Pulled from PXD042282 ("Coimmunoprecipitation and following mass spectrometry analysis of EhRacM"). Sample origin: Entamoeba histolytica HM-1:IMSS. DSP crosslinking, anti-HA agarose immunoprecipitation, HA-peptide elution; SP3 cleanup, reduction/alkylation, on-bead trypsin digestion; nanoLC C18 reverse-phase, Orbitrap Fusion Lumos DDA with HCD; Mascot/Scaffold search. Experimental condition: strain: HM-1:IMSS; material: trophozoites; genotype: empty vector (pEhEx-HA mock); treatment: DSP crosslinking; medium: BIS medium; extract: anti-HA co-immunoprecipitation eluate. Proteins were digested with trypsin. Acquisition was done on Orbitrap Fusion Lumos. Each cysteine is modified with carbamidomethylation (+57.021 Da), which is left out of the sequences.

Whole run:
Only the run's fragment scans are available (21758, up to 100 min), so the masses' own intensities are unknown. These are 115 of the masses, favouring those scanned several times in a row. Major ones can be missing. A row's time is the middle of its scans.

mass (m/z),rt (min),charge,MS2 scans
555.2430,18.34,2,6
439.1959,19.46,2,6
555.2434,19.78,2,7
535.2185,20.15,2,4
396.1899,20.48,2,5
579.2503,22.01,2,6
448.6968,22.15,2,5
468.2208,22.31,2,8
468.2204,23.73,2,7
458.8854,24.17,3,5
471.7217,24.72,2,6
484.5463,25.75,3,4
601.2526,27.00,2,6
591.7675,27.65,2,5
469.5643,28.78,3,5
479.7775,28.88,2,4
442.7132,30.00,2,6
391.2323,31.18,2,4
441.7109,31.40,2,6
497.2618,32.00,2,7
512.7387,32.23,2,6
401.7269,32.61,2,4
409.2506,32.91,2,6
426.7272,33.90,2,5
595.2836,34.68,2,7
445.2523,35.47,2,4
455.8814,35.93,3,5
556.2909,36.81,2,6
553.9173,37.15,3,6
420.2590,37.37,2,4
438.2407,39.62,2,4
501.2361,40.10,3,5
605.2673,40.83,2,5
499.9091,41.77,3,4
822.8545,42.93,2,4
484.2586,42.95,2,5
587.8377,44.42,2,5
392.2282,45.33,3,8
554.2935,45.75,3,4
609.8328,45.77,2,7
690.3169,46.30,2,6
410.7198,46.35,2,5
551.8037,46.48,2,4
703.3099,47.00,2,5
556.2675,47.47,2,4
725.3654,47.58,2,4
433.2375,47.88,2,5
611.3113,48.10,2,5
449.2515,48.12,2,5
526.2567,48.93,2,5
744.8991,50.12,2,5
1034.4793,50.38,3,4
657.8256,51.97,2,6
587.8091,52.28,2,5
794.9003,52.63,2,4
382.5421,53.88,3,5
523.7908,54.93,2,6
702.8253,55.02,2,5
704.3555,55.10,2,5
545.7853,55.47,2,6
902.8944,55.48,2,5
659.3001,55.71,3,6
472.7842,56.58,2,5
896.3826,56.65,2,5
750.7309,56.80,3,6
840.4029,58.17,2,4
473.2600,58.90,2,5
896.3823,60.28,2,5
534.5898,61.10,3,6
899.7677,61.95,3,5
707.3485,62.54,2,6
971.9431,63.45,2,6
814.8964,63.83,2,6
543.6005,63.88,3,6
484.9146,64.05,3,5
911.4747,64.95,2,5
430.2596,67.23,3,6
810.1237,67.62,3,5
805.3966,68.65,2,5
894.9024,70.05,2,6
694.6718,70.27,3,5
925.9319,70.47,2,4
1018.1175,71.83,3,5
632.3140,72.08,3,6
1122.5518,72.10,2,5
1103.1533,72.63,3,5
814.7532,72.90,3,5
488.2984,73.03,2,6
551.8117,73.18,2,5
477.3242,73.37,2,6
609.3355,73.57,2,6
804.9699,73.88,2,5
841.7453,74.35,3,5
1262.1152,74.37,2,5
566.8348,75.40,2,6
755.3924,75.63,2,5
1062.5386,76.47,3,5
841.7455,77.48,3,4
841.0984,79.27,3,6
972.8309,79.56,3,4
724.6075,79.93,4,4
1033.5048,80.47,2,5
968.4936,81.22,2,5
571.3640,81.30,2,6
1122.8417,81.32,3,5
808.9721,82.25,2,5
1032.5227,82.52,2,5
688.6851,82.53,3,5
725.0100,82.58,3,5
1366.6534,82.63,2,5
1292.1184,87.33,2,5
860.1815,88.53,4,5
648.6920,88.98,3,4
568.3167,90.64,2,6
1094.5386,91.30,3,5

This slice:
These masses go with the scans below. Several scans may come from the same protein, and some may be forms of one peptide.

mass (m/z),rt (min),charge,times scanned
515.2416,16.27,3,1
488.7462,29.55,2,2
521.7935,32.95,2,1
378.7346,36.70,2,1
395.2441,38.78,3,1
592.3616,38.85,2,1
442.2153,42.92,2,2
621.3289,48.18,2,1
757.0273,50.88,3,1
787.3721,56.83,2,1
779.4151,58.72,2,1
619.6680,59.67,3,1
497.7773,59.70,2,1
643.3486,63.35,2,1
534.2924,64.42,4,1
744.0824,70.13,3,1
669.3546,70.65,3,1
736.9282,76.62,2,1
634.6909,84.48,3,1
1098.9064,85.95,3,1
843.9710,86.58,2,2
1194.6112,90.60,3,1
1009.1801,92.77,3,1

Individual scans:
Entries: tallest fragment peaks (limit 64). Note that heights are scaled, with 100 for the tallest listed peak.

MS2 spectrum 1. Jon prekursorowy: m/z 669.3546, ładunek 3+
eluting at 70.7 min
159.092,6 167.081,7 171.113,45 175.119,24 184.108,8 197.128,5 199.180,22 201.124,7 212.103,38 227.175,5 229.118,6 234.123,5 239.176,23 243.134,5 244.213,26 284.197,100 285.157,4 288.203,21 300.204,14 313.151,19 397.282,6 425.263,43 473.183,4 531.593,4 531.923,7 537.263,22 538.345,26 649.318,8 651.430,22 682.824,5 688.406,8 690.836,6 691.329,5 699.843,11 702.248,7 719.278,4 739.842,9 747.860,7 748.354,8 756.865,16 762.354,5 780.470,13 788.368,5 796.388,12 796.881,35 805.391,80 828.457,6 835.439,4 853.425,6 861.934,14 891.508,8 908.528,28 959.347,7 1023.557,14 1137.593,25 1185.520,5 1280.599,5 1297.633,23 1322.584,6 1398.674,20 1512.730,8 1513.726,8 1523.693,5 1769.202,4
Possible sequences: {"GLLLPNTCNDQELLHLR": "almost certain, 99%"}
From: Eukaryotic translation initiation factor 6 (EIF6, C4M2Q1)
Annotation: 171.113 b2, 175.119 y1, 184.108 internal-PN-CO, 199.180 internal-LL-CO, 212.103 internal-PN, 227.175 internal-LL, 243.134 internal-EL, 284.197 b3, 288.203 y2, 313.151 internal-PNT, 397.282 b4, 425.263 y3, 473.183 internal-PNTC, 538.345 y4, 649.318 y10++, 651.430 y5, 690.836 y11-H2O++, 691.329 y11-NH3++, 699.843 y11++, 702.248 internal-PNTCND, 747.860 y12-H2O++, 748.354 y12-NH3++, 756.865 y12++, 780.470 y6, 796.388 y13-H2O++, 796.881 y13-NH3++, 805.391 y13++, 853.425 y14-NH3++, 861.934 y14++, 891.508 y7-NH3, 908.528 y7, 1023.557 y8, 1137.593 y9, 1280.599 y10-NH3, 1297.633 y10, 1398.674 y11, 1512.730 y12, 1513.726 y12 M+1

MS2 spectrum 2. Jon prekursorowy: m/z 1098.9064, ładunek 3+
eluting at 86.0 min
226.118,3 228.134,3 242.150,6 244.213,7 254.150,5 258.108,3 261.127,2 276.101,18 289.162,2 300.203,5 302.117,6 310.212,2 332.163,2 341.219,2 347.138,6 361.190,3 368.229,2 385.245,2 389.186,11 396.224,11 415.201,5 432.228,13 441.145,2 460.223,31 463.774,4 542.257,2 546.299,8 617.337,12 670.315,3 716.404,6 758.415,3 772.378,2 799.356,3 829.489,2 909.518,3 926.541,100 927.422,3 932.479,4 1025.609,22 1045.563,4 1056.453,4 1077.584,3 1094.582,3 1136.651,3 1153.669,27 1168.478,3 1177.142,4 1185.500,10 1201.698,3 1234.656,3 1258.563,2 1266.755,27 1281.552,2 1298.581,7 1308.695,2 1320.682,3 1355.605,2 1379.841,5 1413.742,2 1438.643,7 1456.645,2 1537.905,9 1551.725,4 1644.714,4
Possible sequences: {"GAM[Oxidation]LAPNTTQQEQEEIGTILQVPLVAGTVNR": "almost certain, 99%"}
From: Eukaryotic translation initiation factor 6 (EIF6, C4M2Q1)
Annotation: 228.134 internal-QV, 242.150 internal-LQ, 258.108 internal-QE, 261.127 internal-M[Oxidation]L, 276.101 b3, 289.162 y2, 310.212 internal-VPL, 332.163 internal-AM[Oxidation]L, 341.219 internal-LQV, 361.190 a4, 385.245 internal-IGTI, 389.186 b4, 396.224 b5-CH4SO, 432.228 a5, 460.223 b5, 463.774 y9++, 542.257 internal-PNTTQ, 546.299 y5, 617.337 y6, 670.315 internal-PNTTQQ, 716.404 y7, 829.489 y8, 909.518 y9-NH3, 926.541 y9, 1025.609 y10, 1136.651 y11-NH3, 1153.669 y11, 1258.563 b12, 1266.755 y12, 1379.841 y13, 1537.905 y15, 1644.714 b15

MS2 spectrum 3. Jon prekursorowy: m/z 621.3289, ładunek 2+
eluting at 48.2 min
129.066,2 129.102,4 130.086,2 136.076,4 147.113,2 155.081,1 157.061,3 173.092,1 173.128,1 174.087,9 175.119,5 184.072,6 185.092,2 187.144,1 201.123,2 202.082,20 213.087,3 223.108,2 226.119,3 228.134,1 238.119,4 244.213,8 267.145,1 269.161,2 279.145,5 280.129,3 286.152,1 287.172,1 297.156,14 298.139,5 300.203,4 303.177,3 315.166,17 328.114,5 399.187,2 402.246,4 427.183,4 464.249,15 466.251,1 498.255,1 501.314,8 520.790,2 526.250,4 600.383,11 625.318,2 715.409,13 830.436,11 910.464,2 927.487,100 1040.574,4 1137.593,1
Possible sequences: {"NSLPDDVVVQR": "almost certain, 99%"}
From: Eukaryotic translation initiation factor 6 (EIF6, C4M2Q1)
Annotation: 173.128 internal-SL-CO, 174.087 a2, 175.119 y1, 184.072 b2-H2O, 185.092 internal-PD-CO, 201.123 internal-SL, 202.082 b2, 213.087 internal-PD, 228.134 internal-VQ, 286.152 y2-NH3, 287.172 a3, 297.156 b3-H2O, 298.139 b3-NH3, 303.177 y2, 315.166 b3, 328.114 internal-PDD, 402.246 y3, 427.183 internal-PDDV, 464.249 y8++, 501.314 y4, 520.790 y9++, 526.250 internal-PDDVV, 600.383 y5, 625.318 internal-PDDVVV, 715.409 y6, 830.436 y7, 910.464 y8-NH3, 927.487 y8, 1040.574 y9

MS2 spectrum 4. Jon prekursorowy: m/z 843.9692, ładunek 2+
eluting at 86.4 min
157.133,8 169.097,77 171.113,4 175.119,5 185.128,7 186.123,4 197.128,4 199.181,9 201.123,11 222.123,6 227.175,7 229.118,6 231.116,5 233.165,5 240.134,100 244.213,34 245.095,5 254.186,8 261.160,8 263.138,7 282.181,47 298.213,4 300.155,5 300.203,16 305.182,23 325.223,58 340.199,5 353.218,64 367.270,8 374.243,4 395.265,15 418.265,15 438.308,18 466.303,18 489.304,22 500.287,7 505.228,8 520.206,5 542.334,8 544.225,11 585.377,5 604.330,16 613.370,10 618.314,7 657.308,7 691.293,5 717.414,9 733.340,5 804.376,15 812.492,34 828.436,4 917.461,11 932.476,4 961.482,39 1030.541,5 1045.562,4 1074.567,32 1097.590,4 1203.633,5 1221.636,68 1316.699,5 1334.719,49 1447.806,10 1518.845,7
Possible sequences: {"APAIIFIDEIDAIGTK": "almost certain, 99%"}
From: 26S protease regulatory subunit, putative (EHI_053020, C4M3C0)
Annotation: 157.133 internal-AI-CO, 169.097 b2, 171.113 internal-IG, 185.128 internal-AI, 199.181 internal-II-CO, 201.123 internal-ID-CO, 222.123 b3-H2O, 227.175 internal-II, 229.118 internal-ID, 233.165 internal-IF-CO, 240.134 b3, 261.160 internal-IF, 282.181 internal-PAI, 298.213 internal-AII, 300.155 internal-IDA, 305.182 y3, 325.223 a4, 353.218 b4, 374.243 internal-IIF, 395.265 internal-PAII, 418.265 y4, 438.308 a5, 466.303 b5, 489.304 y5, 505.228 internal-FIDE, 542.334 internal-PAIIF, 585.377 a6, 604.330 y6, 613.370 b6, 717.414 y7, 961.482 y9, 1074.567 y10, 1203.633 y11-H2O, 1221.636 y11, 1316.699 y12-H2O, 1334.719 y12, 1447.806 y13, 1518.845 y14

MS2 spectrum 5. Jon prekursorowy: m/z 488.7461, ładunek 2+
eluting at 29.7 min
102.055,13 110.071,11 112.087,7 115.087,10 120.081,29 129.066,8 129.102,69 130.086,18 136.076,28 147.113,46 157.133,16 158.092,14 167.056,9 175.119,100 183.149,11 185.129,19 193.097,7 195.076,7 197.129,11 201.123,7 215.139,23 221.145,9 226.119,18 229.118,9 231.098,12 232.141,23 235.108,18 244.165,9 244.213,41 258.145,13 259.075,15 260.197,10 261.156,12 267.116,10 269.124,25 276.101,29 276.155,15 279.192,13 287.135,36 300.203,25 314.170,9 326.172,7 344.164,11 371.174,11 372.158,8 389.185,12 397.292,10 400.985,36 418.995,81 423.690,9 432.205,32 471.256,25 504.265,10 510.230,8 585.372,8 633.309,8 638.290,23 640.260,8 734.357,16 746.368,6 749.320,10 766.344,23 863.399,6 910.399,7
Possible sequences: {"LPQQYDGR": "highly likely, 95%"}
From: 26S protease regulatory subunit, putative (EHI_053020, C4M3C0)
Annotation: 112.087 immonium R-NH3, 136.076 immonium Y, 158.092 y1-NH3, 175.119 y1, 183.149 a2, 232.141 y2, 423.690 y7-NH3++, 432.205 y7++, 510.230 y4, 638.290 y5, 749.320 y6-NH3, 766.344 y6, 863.399 y7

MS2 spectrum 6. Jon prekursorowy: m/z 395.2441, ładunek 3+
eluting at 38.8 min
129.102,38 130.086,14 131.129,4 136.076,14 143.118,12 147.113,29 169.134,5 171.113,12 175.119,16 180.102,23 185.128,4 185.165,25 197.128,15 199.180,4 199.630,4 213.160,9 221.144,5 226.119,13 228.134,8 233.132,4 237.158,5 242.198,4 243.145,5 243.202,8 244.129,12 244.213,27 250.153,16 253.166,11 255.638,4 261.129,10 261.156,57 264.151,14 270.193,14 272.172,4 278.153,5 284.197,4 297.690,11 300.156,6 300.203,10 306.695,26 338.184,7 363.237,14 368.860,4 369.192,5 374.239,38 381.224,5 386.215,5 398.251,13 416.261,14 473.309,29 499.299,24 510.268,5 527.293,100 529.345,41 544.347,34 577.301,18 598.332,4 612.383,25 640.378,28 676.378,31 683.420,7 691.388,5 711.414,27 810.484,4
Possible sequences: {"IRQELAVINK": "almost certain, 99%"}
From: 26S protease regulatory subunit, putative (EHI_053020, C4M3C0)
Annotation: 129.102 y1-H2O, 130.086 y1-NH3, 143.118 internal-AV-CO, 147.113 y1, 171.113 internal-AV, 185.128 internal-LA, 185.165 internal-VI-CO, 199.630 b3++, 213.160 internal-VI, 228.134 internal-IN, 237.158 y4++, 242.198 a2, 243.145 y2-H2O, 244.129 y2-NH3, 253.166 b2-NH3, 255.638 b4-NH3++, 261.156 y2, 264.151 b4++, 270.193 b2, 284.197 internal-LAV, 374.239 y3, 381.224 b3-NH3, 398.251 b3, 473.309 y4, 499.299 a4, 510.268 b4-NH3, 527.293 b4, 544.347 y5, 612.383 a5, 640.378 b5, 683.420 a6, 711.414 b6, 810.484 b7

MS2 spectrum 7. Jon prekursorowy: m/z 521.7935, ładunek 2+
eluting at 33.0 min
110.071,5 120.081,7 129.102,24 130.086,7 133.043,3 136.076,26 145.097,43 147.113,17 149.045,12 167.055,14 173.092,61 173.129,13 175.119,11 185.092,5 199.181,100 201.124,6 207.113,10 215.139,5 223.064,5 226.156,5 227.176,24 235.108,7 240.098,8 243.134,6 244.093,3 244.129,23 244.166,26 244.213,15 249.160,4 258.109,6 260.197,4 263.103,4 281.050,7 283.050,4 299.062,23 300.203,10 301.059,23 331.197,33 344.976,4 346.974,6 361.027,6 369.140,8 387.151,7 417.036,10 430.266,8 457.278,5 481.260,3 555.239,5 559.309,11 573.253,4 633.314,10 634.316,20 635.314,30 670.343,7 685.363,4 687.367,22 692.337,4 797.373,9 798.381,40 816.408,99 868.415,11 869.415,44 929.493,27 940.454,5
Possible sequences: {"IIEQEVSPK": "almost certain, 99%"}
From: Eukaryotic translation initiation factor 6 (EIF6, C4M2Q1)
Annotation: 129.102 y1-H2O, 130.086 y1-NH3, 147.113 y1, 199.181 a2, 226.156 y2-H2O, 227.176 b2, 244.166 y2, 331.197 y3, 369.140 internal-EQE-H2O, 387.151 internal-EQE, 430.266 y4, 559.309 y5, 670.343 y6-NH3, 687.367 y6, 816.408 y7, 929.493 y8

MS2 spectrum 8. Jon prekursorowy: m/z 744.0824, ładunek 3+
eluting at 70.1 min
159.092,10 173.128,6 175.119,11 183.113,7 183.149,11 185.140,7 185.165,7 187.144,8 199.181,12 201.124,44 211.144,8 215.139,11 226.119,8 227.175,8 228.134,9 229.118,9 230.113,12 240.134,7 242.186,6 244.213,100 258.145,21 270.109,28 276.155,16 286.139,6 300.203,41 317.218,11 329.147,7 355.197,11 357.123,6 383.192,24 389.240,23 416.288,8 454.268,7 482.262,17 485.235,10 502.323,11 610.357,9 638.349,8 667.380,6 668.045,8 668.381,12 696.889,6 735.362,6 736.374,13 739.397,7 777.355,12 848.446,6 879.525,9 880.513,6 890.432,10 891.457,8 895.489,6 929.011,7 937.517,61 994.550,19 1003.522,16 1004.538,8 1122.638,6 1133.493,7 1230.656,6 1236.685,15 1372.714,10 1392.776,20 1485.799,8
Possible sequences: {"DLKPGDLVGVNKDTYLILEK": "almost certain, 99%"}
From: 26S protease regulatory subunit, putative (EHI_053020, C4M3C0)
Annotation: 201.124 a2, 229.118 b2, 258.145 y2-H2O, 270.109 internal-PGD, 276.155 y2, 286.139 internal-GDL, 383.192 internal-PGDL, 389.240 y3, 454.268 b4, 482.262 internal-PGDLV, 502.323 y4, 668.045 y18+++, 668.381 y11++, 696.889 y12++, 739.397 b7, 879.525 y7, 895.489 b9, 929.011 y17-NH3++, 937.517 y17++, 994.550 b10, 1122.638 y9, 1236.685 b12, 1392.776 y12

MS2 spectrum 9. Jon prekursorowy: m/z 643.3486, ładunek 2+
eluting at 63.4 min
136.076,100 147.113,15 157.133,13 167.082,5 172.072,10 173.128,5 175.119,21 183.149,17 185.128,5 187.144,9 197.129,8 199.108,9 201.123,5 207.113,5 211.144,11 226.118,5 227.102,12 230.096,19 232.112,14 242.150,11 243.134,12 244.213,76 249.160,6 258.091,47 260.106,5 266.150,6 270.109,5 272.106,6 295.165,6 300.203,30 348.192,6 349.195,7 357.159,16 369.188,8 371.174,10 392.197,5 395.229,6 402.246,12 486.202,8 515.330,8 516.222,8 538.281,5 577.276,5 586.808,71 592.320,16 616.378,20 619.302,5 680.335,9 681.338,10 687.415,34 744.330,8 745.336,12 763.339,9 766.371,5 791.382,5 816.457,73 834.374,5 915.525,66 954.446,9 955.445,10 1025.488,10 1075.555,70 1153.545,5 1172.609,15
Possible sequences: {"IPCVEATIGGLR": "almost certain, 99%"}
From: Eukaryotic translation initiation factor 6 (EIF6, C4M2Q1)
Annotation: 175.119 y1, 183.149 a2, 211.144 b2, 230.096 internal-PC-CO, 232.112 internal-CV-CO, 258.091 internal-PC, 260.106 internal-CV, 357.159 internal-PCV, 371.174 b3, 402.246 y4, 486.202 internal-PCVE, 515.330 y5, 538.281 y10++, 586.808 y11++, 616.378 y6, 687.415 y7, 816.457 y8, 915.525 y9, 1075.555 y10, 1172.609 y11

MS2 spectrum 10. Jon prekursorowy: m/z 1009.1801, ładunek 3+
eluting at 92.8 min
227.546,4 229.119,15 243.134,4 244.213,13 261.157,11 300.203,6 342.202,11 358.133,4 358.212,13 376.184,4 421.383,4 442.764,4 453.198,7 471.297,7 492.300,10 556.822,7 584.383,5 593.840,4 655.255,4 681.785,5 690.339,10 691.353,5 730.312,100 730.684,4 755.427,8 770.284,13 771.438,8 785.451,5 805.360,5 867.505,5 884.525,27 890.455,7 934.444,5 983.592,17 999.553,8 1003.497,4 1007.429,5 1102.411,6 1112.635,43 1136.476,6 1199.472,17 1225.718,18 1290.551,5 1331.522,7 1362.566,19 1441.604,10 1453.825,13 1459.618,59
Possible sequences: {"LPFLISNVVEILDLPPEESDDGSGLDNK": "almost certain, 98%"}
From: 26S protease regulatory subunit, putative (EHI_053020, C4M3C0)
Annotation: 229.119 internal-VE, 243.134 internal-EI, 261.157 y2, 342.202 internal-VEI, 358.212 b3, 376.184 y3, 453.198 internal-PPEE, 471.297 b4, 584.383 b5, 655.255 internal-PPEESD, 681.785 y13++, 690.339 y7, 730.312 y14++, 785.451 b7, 805.360 y8, 867.505 b8-NH3, 884.525 b8, 983.592 b9, 1003.497 p-NH3+++, 1007.429 y10, 1112.635 b10, 1136.476 y11, 1225.718 b11, 1362.566 y13, 1441.604 y14-H2O, 1453.825 b13, 1459.618 y14

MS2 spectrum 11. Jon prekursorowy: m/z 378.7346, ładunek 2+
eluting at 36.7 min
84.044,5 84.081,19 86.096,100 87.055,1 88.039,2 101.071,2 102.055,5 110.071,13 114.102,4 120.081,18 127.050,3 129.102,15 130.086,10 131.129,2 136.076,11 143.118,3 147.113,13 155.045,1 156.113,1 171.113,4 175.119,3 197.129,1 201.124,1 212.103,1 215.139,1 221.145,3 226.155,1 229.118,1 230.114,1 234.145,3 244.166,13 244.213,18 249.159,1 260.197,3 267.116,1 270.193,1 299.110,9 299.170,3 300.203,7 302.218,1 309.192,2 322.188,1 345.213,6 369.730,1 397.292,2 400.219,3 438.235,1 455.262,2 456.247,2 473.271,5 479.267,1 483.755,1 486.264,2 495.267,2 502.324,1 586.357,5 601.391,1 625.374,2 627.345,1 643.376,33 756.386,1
Possible sequences: {"LGIQTPK": "almost certain, 99%"}
From: 26S protease regulatory subunit, putative (EHI_053020, C4M3C0)
Annotation: 84.044 immonium Q-NH3, 84.081 immonium K-NH3, 86.096 immonium L/I, 101.071 immonium Q, 129.102 y1-H2O, 130.086 y1-NH3, 143.118 a2, 147.113 y1, 171.113 b2, 212.103 internal-QT-H2O, 226.155 y2-H2O, 230.114 internal-QT, 244.166 y2, 299.170 internal-GIQ, 322.188 y6++, 345.213 y3, 369.730 p-H2O++, 400.219 internal-GIQT, 455.262 y4-H2O, 456.247 y4-NH3, 473.271 y4, 586.357 y5, 643.376 y6

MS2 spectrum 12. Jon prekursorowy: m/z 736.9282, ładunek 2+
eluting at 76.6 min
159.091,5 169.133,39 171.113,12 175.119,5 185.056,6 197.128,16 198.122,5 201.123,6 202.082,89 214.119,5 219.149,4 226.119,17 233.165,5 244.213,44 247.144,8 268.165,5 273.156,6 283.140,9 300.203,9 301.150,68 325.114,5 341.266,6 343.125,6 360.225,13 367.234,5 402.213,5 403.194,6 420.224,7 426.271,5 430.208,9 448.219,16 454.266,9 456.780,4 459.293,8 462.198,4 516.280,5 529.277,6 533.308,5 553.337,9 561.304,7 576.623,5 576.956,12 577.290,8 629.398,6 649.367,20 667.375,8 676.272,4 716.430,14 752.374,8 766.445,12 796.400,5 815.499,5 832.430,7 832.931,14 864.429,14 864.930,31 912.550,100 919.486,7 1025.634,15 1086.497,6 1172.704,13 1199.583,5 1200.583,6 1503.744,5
Possible sequences: {"SNVFLPVSGLVNVK": "almost certain, 99%"}
From: 26S protease regulatory subunit, putative (EHI_053020, C4M3C0)
Annotation: 169.133 internal-PV-CO, 171.113 internal-GL, 185.056 b2-NH3, 197.128 internal-PV, 202.082 b2, 214.119 internal-NV, 219.149 internal-VF-CO, 247.144 internal-VF, 273.156 a3, 283.140 b3-H2O, 301.150 b3, 360.225 y3, 420.224 a4, 426.271 internal-LVNV, 430.208 b4-H2O, 448.219 b4, 454.266 internal-PVSGL, 456.780 y9++, 459.293 y4, 533.308 a5, 553.337 internal-PVSGLV, 561.304 b5, 629.398 y6, 716.430 y7, 815.499 y8, 912.550 y9, 1025.634 y10, 1172.704 y11

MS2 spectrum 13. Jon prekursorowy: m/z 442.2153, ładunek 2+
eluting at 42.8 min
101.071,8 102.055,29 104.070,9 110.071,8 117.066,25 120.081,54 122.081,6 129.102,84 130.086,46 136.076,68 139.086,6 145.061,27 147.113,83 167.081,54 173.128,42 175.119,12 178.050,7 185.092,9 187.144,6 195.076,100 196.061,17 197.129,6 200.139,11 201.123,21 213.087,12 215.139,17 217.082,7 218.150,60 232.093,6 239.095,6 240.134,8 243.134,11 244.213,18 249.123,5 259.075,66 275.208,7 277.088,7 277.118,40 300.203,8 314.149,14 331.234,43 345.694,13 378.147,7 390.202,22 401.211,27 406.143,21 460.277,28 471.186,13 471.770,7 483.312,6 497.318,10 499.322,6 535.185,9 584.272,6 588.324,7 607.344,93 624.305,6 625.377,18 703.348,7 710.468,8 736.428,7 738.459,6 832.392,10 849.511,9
Possible sequences: {"EM[Oxidation]FELAK": "almost certain, 99%"}
From: 26S protease regulatory subunit, putative (EHI_053020, C4M3C0)
Annotation: 102.055 a1, 120.081 immonium F, 129.102 y1-H2O, 130.086 y1-NH3, 147.113 y1, 200.139 y2-H2O, 201.123 y2-NH3, 213.087 b2-CH4SO, 218.150 y2, 259.075 b2-H2O, 277.088 b2, 331.234 y3, 390.202 internal-FEL, 406.143 b3-H2O, 460.277 y4, 535.185 b4-H2O, 607.344 y5

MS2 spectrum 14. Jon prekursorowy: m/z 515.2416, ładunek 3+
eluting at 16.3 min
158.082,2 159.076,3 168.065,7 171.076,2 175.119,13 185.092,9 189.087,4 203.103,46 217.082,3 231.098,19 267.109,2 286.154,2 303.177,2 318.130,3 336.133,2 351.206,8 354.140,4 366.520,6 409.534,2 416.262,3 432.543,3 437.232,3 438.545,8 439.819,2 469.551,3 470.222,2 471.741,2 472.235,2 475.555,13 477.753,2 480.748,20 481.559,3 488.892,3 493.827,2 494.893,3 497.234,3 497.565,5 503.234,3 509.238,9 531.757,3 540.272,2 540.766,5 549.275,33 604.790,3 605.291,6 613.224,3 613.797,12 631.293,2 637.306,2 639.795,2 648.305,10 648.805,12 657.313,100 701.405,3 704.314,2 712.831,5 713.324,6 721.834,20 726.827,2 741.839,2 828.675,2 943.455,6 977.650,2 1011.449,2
Possible sequences: {"TESEHSGDREIQR": "almost certain, 99%"}
From: 26S protease regulatory subunit, putative (EHI_053020, C4M3C0)
Annotation: 175.119 y1, 189.087 internal-ES-CO, 203.103 a2, 217.082 internal-ES, 231.098 b2, 267.109 internal-EH, 286.154 y2-NH3, 303.177 y2, 318.130 b3, 336.133 b6++, 351.206 y5++, 354.140 internal-SEH, 409.534 y10+++, 416.262 y3, 437.232 y7++, 438.545 y11+++, 471.741 y8-H2O++, 472.235 y8-NH3++, 480.748 y8++, 481.559 y12+++, 509.238 p-H2O+++, 540.272 y9-H2O++, 540.766 y9-NH3++, 549.275 y9++, 604.790 y10-H2O++, 613.797 y10++, 648.305 y11-H2O++, 648.805 y11-NH3++, 657.313 y11++, 701.405 y5, 712.831 y12-H2O++, 713.324 y12-NH3++, 721.834 y12++, 943.455 y8-NH3

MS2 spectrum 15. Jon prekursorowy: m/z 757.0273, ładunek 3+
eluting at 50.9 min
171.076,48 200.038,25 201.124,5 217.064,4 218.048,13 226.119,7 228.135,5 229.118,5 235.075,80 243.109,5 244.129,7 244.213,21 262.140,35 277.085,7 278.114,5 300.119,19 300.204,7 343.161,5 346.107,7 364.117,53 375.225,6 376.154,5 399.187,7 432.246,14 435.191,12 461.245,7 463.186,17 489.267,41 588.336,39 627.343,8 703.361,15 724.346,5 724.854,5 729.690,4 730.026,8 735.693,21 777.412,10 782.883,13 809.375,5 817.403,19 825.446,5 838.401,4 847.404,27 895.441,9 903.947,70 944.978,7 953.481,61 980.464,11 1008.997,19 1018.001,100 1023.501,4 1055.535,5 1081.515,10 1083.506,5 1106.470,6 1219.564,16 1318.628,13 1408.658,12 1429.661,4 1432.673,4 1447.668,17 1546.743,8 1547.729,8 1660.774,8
Possible sequences: {"SM[Oxidation]EVIERPTETYNDVGGLDK": "almost certain, 99%"}
From: 26S protease regulatory subunit, putative (EHI_053020, C4M3C0)
Annotation: 171.076 b2-CH4SO, 201.124 internal-EV-CO, 217.064 b2-H2O, 228.135 internal-GGL, 229.118 internal-EV, 235.075 b2, 244.129 y2-H2O, 262.140 y2, 277.085 internal-M[Oxidation]E, 278.114 internal-YN, 300.119 b3-CH4SO, 343.161 internal-GGLD, 346.107 b3-H2O, 364.117 b3, 375.225 y3, 376.154 internal-M[Oxidation]EV, 399.187 b4-CH4SO, 432.246 y4, 435.191 a4, 463.186 b4, 489.267 y5, 588.336 y6, 703.361 y7, 735.693 p-CH4SO+++, 782.883 y14++, 817.403 y8, 838.401 y15-H2O++, 847.404 y15++, 895.441 y16-NH3++, 903.947 y16++, 953.481 y17++, 980.464 y9, 1008.997 y18-H2O++, 1018.001 y18++, 1081.515 y10, 1408.658 y13, 1546.743 y14-H2O, 1547.729 y14-NH3

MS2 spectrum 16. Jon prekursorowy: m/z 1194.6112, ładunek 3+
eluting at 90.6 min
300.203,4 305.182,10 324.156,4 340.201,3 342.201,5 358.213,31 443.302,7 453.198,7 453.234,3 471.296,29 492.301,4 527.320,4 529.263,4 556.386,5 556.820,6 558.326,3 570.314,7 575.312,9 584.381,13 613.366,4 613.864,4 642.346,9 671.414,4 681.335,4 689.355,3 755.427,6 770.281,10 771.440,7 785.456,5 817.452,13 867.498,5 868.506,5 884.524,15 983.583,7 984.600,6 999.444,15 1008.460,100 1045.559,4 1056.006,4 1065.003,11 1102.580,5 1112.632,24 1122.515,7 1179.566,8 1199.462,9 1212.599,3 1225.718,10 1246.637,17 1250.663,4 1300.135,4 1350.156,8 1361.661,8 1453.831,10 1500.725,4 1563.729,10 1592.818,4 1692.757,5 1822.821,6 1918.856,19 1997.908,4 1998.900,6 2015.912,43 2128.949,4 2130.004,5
Compared with scan 10, the neutral mass is about 556.29 Da heavier. Shared peaks include that scan's b4, b5, b7, b8, b9, b10, b11 and b13. Shifted by that mass: scan 10's y2 to 817.452 (y8 here), y7 to 1246.637 (y13 here), y8 to 1361.661 (y14 here), y10 to 1563.729 (y16 here), y11 to 1692.757 (y17 here).
Possible sequences: {"LPFLISNVVEILDLPPEESDDGSGLDNKGNVGTK": "almost certain, 98%"}
From: 26S protease regulatory subunit, putative (EHI_053020, C4M3C0)
Annotation: 305.182 y3, 324.156 internal-PPE, 340.201 b3-H2O, 342.201 internal-VEI, 358.213 b3, 443.302 a4, 453.198 internal-PPEE, 471.296 b4, 556.386 a5, 558.326 internal-PFLIS, 575.312 y6, 584.381 b5, 671.414 b6, 681.335 y14++, 785.456 b7, 817.452 y8, 867.498 b8-NH3, 868.506 b8-NH3 M+1, 884.524 b8, 983.583 b9, 999.444 y20-H2O++, 1008.460 y20++, 1045.559 y10, 1056.006 y21-H2O++, 1065.003 y21++, 1102.580 y11, 1112.632 b10, 1122.515 y22++, 1225.718 b11, 1246.637 y13, 1300.135 y25++, 1361.661 y14, 1453.831 b13, 1563.729 y16, 1692.757 y17, 1918.856 y19, 1997.908 y20-H2O, 1998.900 y20-NH3, 2015.912 y20

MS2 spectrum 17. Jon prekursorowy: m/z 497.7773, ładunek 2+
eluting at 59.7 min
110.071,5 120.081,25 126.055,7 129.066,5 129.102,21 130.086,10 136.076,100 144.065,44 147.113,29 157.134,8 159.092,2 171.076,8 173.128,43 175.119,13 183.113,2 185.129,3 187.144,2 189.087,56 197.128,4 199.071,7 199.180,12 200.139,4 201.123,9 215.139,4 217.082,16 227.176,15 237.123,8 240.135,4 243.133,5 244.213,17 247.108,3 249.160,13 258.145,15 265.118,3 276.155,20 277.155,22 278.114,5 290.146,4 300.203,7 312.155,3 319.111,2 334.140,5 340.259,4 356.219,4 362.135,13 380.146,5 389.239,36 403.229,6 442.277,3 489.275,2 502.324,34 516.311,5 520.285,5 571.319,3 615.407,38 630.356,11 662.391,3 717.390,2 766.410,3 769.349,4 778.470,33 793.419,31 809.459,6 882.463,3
Relative to scan 8, the neutral mass is about 1235.69 Da lighter. Recurring here: that scan's y2, y3 and y4.
Possible sequences: {"DTYLILEK": "almost certain, 99%"}
From: 26S protease regulatory subunit, putative (EHI_053020, C4M3C0)
Annotation: 129.102 y1-H2O, 130.086 y1-NH3, 136.076 immonium Y, 147.113 y1, 189.087 a2, 199.071 b2-H2O, 199.180 internal-LI-CO, 215.139 internal-LE-CO, 217.082 b2, 227.176 internal-LI, 237.123 internal-TY-CO, 243.133 internal-LE, 247.108 internal-TY-H2O, 249.160 internal-YL-CO, 258.145 y2-H2O, 265.118 internal-TY, 276.155 y2, 277.155 internal-YL, 340.259 internal-LIL, 356.219 internal-ILE, 362.135 b3-H2O, 380.146 b3, 389.239 y3, 502.324 y4, 615.407 y5, 778.470 y6

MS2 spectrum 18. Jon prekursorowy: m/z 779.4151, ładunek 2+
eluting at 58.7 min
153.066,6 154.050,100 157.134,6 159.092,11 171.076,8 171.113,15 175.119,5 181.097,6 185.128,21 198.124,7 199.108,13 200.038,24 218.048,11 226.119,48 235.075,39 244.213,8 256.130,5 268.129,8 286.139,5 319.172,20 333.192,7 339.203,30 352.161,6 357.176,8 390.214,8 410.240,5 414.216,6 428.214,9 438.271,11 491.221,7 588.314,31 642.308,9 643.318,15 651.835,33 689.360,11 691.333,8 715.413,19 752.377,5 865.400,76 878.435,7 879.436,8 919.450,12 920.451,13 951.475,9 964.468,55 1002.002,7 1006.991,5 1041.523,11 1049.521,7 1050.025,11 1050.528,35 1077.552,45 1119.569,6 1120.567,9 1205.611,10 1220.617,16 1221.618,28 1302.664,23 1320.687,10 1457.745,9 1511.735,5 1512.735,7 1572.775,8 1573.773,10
Possible sequences: {"LAAPQLVSSSIGDGSR": "almost certain, 99%"}
From: 26S protease regulatory subunit, putative (EHI_053020, C4M3C0)
Annotation: 157.134 a2, 175.119 y1, 185.128 b2, 286.139 internal-IGD, 319.172 y3, 339.203 internal-PQL, 410.240 internal-APQL, 438.271 internal-PQLV, 491.221 y5, 643.318 y13-NH3++, 651.835 y13++, 691.333 y7, 865.400 y9, 964.468 y10, 1077.552 y11, 1205.611 y12, 1302.664 y13
Likely co-fragmented peptide: SM[Oxidation]PTSAAVDHVTSITETPTGWK, charge 3, m/z 778.04; its peaks: 235.075 b2, 333.192 y2, 390.214 y3, 588.314 y5, 689.360 y6, 919.450 y8, 1119.569 y10, 1220.617 y11

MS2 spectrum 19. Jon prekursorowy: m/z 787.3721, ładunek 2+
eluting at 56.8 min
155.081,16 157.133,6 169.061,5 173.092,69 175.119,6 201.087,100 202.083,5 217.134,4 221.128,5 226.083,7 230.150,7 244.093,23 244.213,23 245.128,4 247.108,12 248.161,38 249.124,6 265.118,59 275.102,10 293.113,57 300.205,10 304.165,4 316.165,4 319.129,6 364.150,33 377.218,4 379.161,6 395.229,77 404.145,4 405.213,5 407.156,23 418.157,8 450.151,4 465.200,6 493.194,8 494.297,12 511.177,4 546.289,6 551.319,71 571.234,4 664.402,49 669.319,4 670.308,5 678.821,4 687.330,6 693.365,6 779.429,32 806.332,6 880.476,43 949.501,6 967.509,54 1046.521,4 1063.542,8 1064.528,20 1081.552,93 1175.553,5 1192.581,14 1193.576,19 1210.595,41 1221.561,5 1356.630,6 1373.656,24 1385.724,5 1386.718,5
Possible sequences: {"AEYENSTDIGVFTK": "almost certain, 99%"}
From: Eukaryotic translation initiation factor 6 (EIF6, C4M2Q1)
Annotation: 173.092 a2, 201.087 b2, 202.083 internal-NS, 221.128 internal-FT-CO, 226.083 internal-EN-H2O, 230.150 y2-H2O, 244.093 internal-EN, 248.161 y2, 249.124 internal-FT, 265.118 internal-EY-CO, 275.102 internal-EY-H2O, 293.113 internal-EY, 304.165 internal-GVF, 364.150 b3, 377.218 y3-H2O, 395.229 y3, 405.213 internal-GVFT, 407.156 internal-YEN, 418.157 internal-NSTD, 465.200 a4, 493.194 b4, 494.297 y4, 551.319 y5, 664.402 y6, 678.821 y12-NH3++, 687.330 y12++, 779.429 y7, 880.476 y8, 949.501 y9-H2O, 967.509 y9, 1063.542 y10-H2O, 1064.528 y10-NH3, 1081.552 y10, 1192.581 y11-H2O, 1193.576 y11-NH3, 1210.595 y11, 1356.630 y12-NH3, 1373.656 y12

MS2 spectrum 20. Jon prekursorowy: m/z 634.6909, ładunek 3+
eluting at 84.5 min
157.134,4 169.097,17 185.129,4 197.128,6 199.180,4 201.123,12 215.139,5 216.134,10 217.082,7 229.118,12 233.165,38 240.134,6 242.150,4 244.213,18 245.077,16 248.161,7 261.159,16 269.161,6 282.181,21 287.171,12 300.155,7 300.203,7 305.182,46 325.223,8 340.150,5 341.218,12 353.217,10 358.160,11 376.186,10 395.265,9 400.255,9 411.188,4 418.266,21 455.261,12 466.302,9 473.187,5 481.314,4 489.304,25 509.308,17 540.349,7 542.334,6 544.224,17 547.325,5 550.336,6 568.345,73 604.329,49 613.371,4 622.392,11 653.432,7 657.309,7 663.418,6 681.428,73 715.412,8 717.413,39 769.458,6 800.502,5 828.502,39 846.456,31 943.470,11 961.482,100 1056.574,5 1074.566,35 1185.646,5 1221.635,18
Relative to scan 4, this peptide measures about 215.13 Da heavier. Recurring here: that scan's y3, y4, y5, y6, y7, y9, y10 and y11. Shifted by that mass: that scan's b3 to 455.261 (b5 here), b4 to 568.345 (b6 here), b5 to 681.428 (b7 here), b6 to 828.502 (b8 here).
Possible sequences: {"SKAPAIIFIDEIDAIGTK": "almost certain, 99%"}
From: 26S protease regulatory subunit, putative (EHI_053020, C4M3C0)
Annotation: 157.134 internal-AI-CO, 169.097 internal-AP, 185.129 internal-AI, 201.123 y4-NH3++, 216.134 b2, 217.082 internal-DE-CO, 229.118 internal-ID, 233.165 internal-IF-CO, 240.134 internal-APA, 242.150 internal-AIG, 245.077 internal-DE, 248.161 y2, 261.159 internal-IF, 269.161 b3-H2O, 282.181 internal-PAI, 287.171 b3, 300.155 internal-IDA, 305.182 y3, 340.150 internal-IDE-H2O, 341.218 b7++, 353.217 internal-APAI, 358.160 internal-IDE, 376.186 internal-FID, 395.265 internal-PAII, 400.255 y4-H2O, 418.266 y4, 455.261 b5, 473.187 internal-DEID, 489.304 y5, 540.349 a6, 542.334 internal-PAIIF, 550.336 b6-H2O, 568.345 b6, 604.329 y6, 653.432 a7, 663.418 b7-H2O, 681.428 b7, 717.413 y7, 800.502 a8, 828.502 b8, 846.456 y8, 943.470 y9-H2O, 961.482 y9, 1074.566 y10, 1185.646 b11, 1221.635 y11

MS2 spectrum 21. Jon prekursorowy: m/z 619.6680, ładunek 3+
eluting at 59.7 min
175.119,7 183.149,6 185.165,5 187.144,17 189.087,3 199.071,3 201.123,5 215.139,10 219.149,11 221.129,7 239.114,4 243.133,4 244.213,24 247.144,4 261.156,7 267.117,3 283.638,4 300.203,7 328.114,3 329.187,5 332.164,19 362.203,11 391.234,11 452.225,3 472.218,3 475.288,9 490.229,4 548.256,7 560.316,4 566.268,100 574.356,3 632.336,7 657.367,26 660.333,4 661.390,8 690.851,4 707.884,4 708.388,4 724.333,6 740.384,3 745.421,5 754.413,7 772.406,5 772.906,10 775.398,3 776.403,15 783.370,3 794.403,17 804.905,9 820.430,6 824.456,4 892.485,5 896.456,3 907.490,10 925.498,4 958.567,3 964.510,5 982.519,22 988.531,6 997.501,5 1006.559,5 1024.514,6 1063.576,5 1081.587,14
Possible sequences: {"HTVGGNPLVGTYSVITNK": "almost certain, 99%"}
From: Eukaryotic translation initiation factor 6 (EIF6, C4M2Q1)
Annotation: 187.144 internal-IT-CO, 201.123 internal-TV, 215.139 internal-IT, 239.114 b2, 261.156 y2, 283.638 b6++, 332.164 b7++, 362.203 y3, 452.225 b5, 475.288 y4, 548.256 b6-H2O, 566.268 b6, 574.356 y5, 661.390 y6, 776.403 b8, 824.456 y7, 907.490 y8-H2O, 925.498 y8, 964.510 y9-H2O, 982.519 y9, 1063.576 y10-H2O, 1081.587 y10

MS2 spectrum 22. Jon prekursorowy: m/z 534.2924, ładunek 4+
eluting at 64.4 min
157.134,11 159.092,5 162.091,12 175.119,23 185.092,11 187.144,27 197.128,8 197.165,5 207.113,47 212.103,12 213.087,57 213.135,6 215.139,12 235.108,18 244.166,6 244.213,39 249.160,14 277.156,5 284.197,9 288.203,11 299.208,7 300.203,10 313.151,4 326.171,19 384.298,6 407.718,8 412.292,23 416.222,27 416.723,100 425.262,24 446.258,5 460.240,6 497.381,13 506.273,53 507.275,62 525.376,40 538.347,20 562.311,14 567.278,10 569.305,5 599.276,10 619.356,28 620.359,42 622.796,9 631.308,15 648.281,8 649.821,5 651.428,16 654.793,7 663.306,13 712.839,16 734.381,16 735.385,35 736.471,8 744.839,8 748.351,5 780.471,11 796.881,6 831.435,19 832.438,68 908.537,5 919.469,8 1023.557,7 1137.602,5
Against scan 1, the neutral mass is about 128.10 Da heavier. Shared peaks include that scan's y2, y3, y4, y5, y6, y7, y8 and y9. Shifted by that mass: scan 1's b2 to 299.208 (b3 here), b3 to 412.292 (b4 here), b4 to 525.376 (b5 here).
Possible sequences: {"KGLLLPNTCNDQELLHLR": "almost certain, 99%"}
From: Eukaryotic translation initiation factor 6 (EIF6, C4M2Q1)
Annotation: 175.119 y1, 213.135 y3++, 288.203 y2, 299.208 b3, 384.298 a4, 412.292 b4, 425.262 y3, 446.258 y7-NH3++, 497.381 a5, 525.376 b5, 538.347 y4, 569.305 y9++, 651.428 y5, 736.471 b7, 748.351 y12-NH3++, 780.471 y6, 796.881 y13-NH3++, 908.537 y7, 1023.557 y8, 1137.602 y9
Likely co-fragmented peptide: FSPDLPFSR, charge 2, m/z 533.27; its peaks: 235.108 b2, 506.273 y4, 619.356 y5, 734.381 y6, 831.435 y7

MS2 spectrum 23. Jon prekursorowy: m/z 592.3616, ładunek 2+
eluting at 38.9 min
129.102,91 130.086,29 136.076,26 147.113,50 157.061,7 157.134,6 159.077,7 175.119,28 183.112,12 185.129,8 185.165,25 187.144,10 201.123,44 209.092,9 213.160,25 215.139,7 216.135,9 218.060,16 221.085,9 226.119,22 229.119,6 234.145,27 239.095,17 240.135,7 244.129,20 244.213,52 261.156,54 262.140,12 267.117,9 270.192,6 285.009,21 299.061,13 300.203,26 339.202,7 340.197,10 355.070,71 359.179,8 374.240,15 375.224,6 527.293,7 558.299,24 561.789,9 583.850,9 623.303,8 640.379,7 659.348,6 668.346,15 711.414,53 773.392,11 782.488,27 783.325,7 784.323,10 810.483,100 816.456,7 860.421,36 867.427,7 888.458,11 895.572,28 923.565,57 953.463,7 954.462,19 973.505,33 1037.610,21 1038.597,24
The same neutral mass as scan 6, in a different charge state and at about the same time. Shared peaks include scan 6's b2, b4, b5, b6, b7, y1, y2 and y3.
Possible sequences: {"IRQELAVINK": "almost certain, 99%"}
From: 26S protease regulatory subunit, putative (EHI_053020, C4M3C0)
Annotation: 129.102 y1-H2O, 130.086 y1-NH3, 147.113 y1, 244.129 y2-NH3, 261.156 y2, 270.192 b2, 374.240 y3, 527.293 b4, 583.850 p-NH3++, 640.379 b5, 711.414 b6, 782.488 a7, 810.483 b7, 895.572 a8, 923.565 b8, 1037.610 b9
Likely co-fragmented peptide: VLLSNTPTNAR, charge 2, m/z 593.33; its peaks: 175.119 y1, 213.160 b2, 558.299 y5, 659.348 y6, 773.392 y7, 860.421 y8, 973.505 y9

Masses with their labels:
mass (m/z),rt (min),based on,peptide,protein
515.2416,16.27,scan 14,TESEHSGDREIQR,"26S protease regulatory subunit, putative (C4M3C0)"
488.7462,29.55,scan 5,LPQQYDGR,"26S protease regulatory subunit, putative (C4M3C0)"
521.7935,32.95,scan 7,IIEQEVSPK,EIF6
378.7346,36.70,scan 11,LGIQTPK,"26S protease regulatory subunit, putative (C4M3C0)"
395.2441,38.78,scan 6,IRQELAVINK,"26S protease regulatory subunit, putative (C4M3C0)"
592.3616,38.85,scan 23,IRQELAVINK,"26S protease regulatory subunit, putative (C4M3C0)"
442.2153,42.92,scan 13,EM[Oxidation]FELAK,"26S protease regulatory subunit, putative (C4M3C0)"
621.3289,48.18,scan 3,NSLPDDVVVQR,EIF6
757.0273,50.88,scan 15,SM[Oxidation]EVIERPTETYNDVGGLDK,"26S protease regulatory subunit, putative (C4M3C0)"
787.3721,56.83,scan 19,AEYENSTDIGVFTK,EIF6
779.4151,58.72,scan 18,LAAPQLVSSSIGDGSR,"26S protease regulatory subunit, putative (C4M3C0)"
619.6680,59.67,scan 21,HTVGGNPLVGTYSVITNK,EIF6
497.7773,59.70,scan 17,DTYLILEK,"26S protease regulatory subunit, putative (C4M3C0)"
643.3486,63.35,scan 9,IPCVEATIGGLR,EIF6
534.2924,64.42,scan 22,KGLLLPNTCNDQELLHLR,EIF6
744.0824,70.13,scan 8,DLKPGDLVGVNKDTYLILEK,"26S protease regulatory subunit, putative (C4M3C0)"
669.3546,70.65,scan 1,GLLLPNTCNDQELLHLR,EIF6
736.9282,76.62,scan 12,SNVFLPVSGLVNVK,"26S protease regulatory subunit, putative (C4M3C0)"
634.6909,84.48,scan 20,SKAPAIIFIDEIDAIGTK,"26S protease regulatory subunit, putative (C4M3C0)"
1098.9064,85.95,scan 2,GAM[Oxidation]LAPNTTQQEQEEIGTILQVPLVAGTVNR,EIF6
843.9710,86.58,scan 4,APAIIFIDEIDAIGTK,"26S protease regulatory subunit, putative (C4M3C0)"
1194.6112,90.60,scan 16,LPFLISNVVEILDLPPEESDDGSGLDNKGNVGTK,"26S protease regulatory subunit, putative (C4M3C0)"
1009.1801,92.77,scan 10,LPFLISNVVEILDLPPEESDDGSGLDNK,"26S protease regulatory subunit, putative (C4M3C0)"

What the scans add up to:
- Scans 1, 2, 3, 7, 9, 19, 21 and 22: 8 peptides of Eukaryotic translation initiation factor 6 (EIF6, C4M2Q1). These scans cover residues 5-18, 36-56, 67-95 and 139-187 of its 239 residues.
- Scans 4, 5, 6, 8, 10, 11, 12, 13, 14, 15, 16, 17, 18, 20 and 23: 14 peptides of 26S protease regulatory subunit, putative (EHI_053020, C4M3C0). These scans cover residues 46-55, 70-103, 113-154, 157-176, 198-204, 234-249, 253-277 and 279-291 of its 422 residues.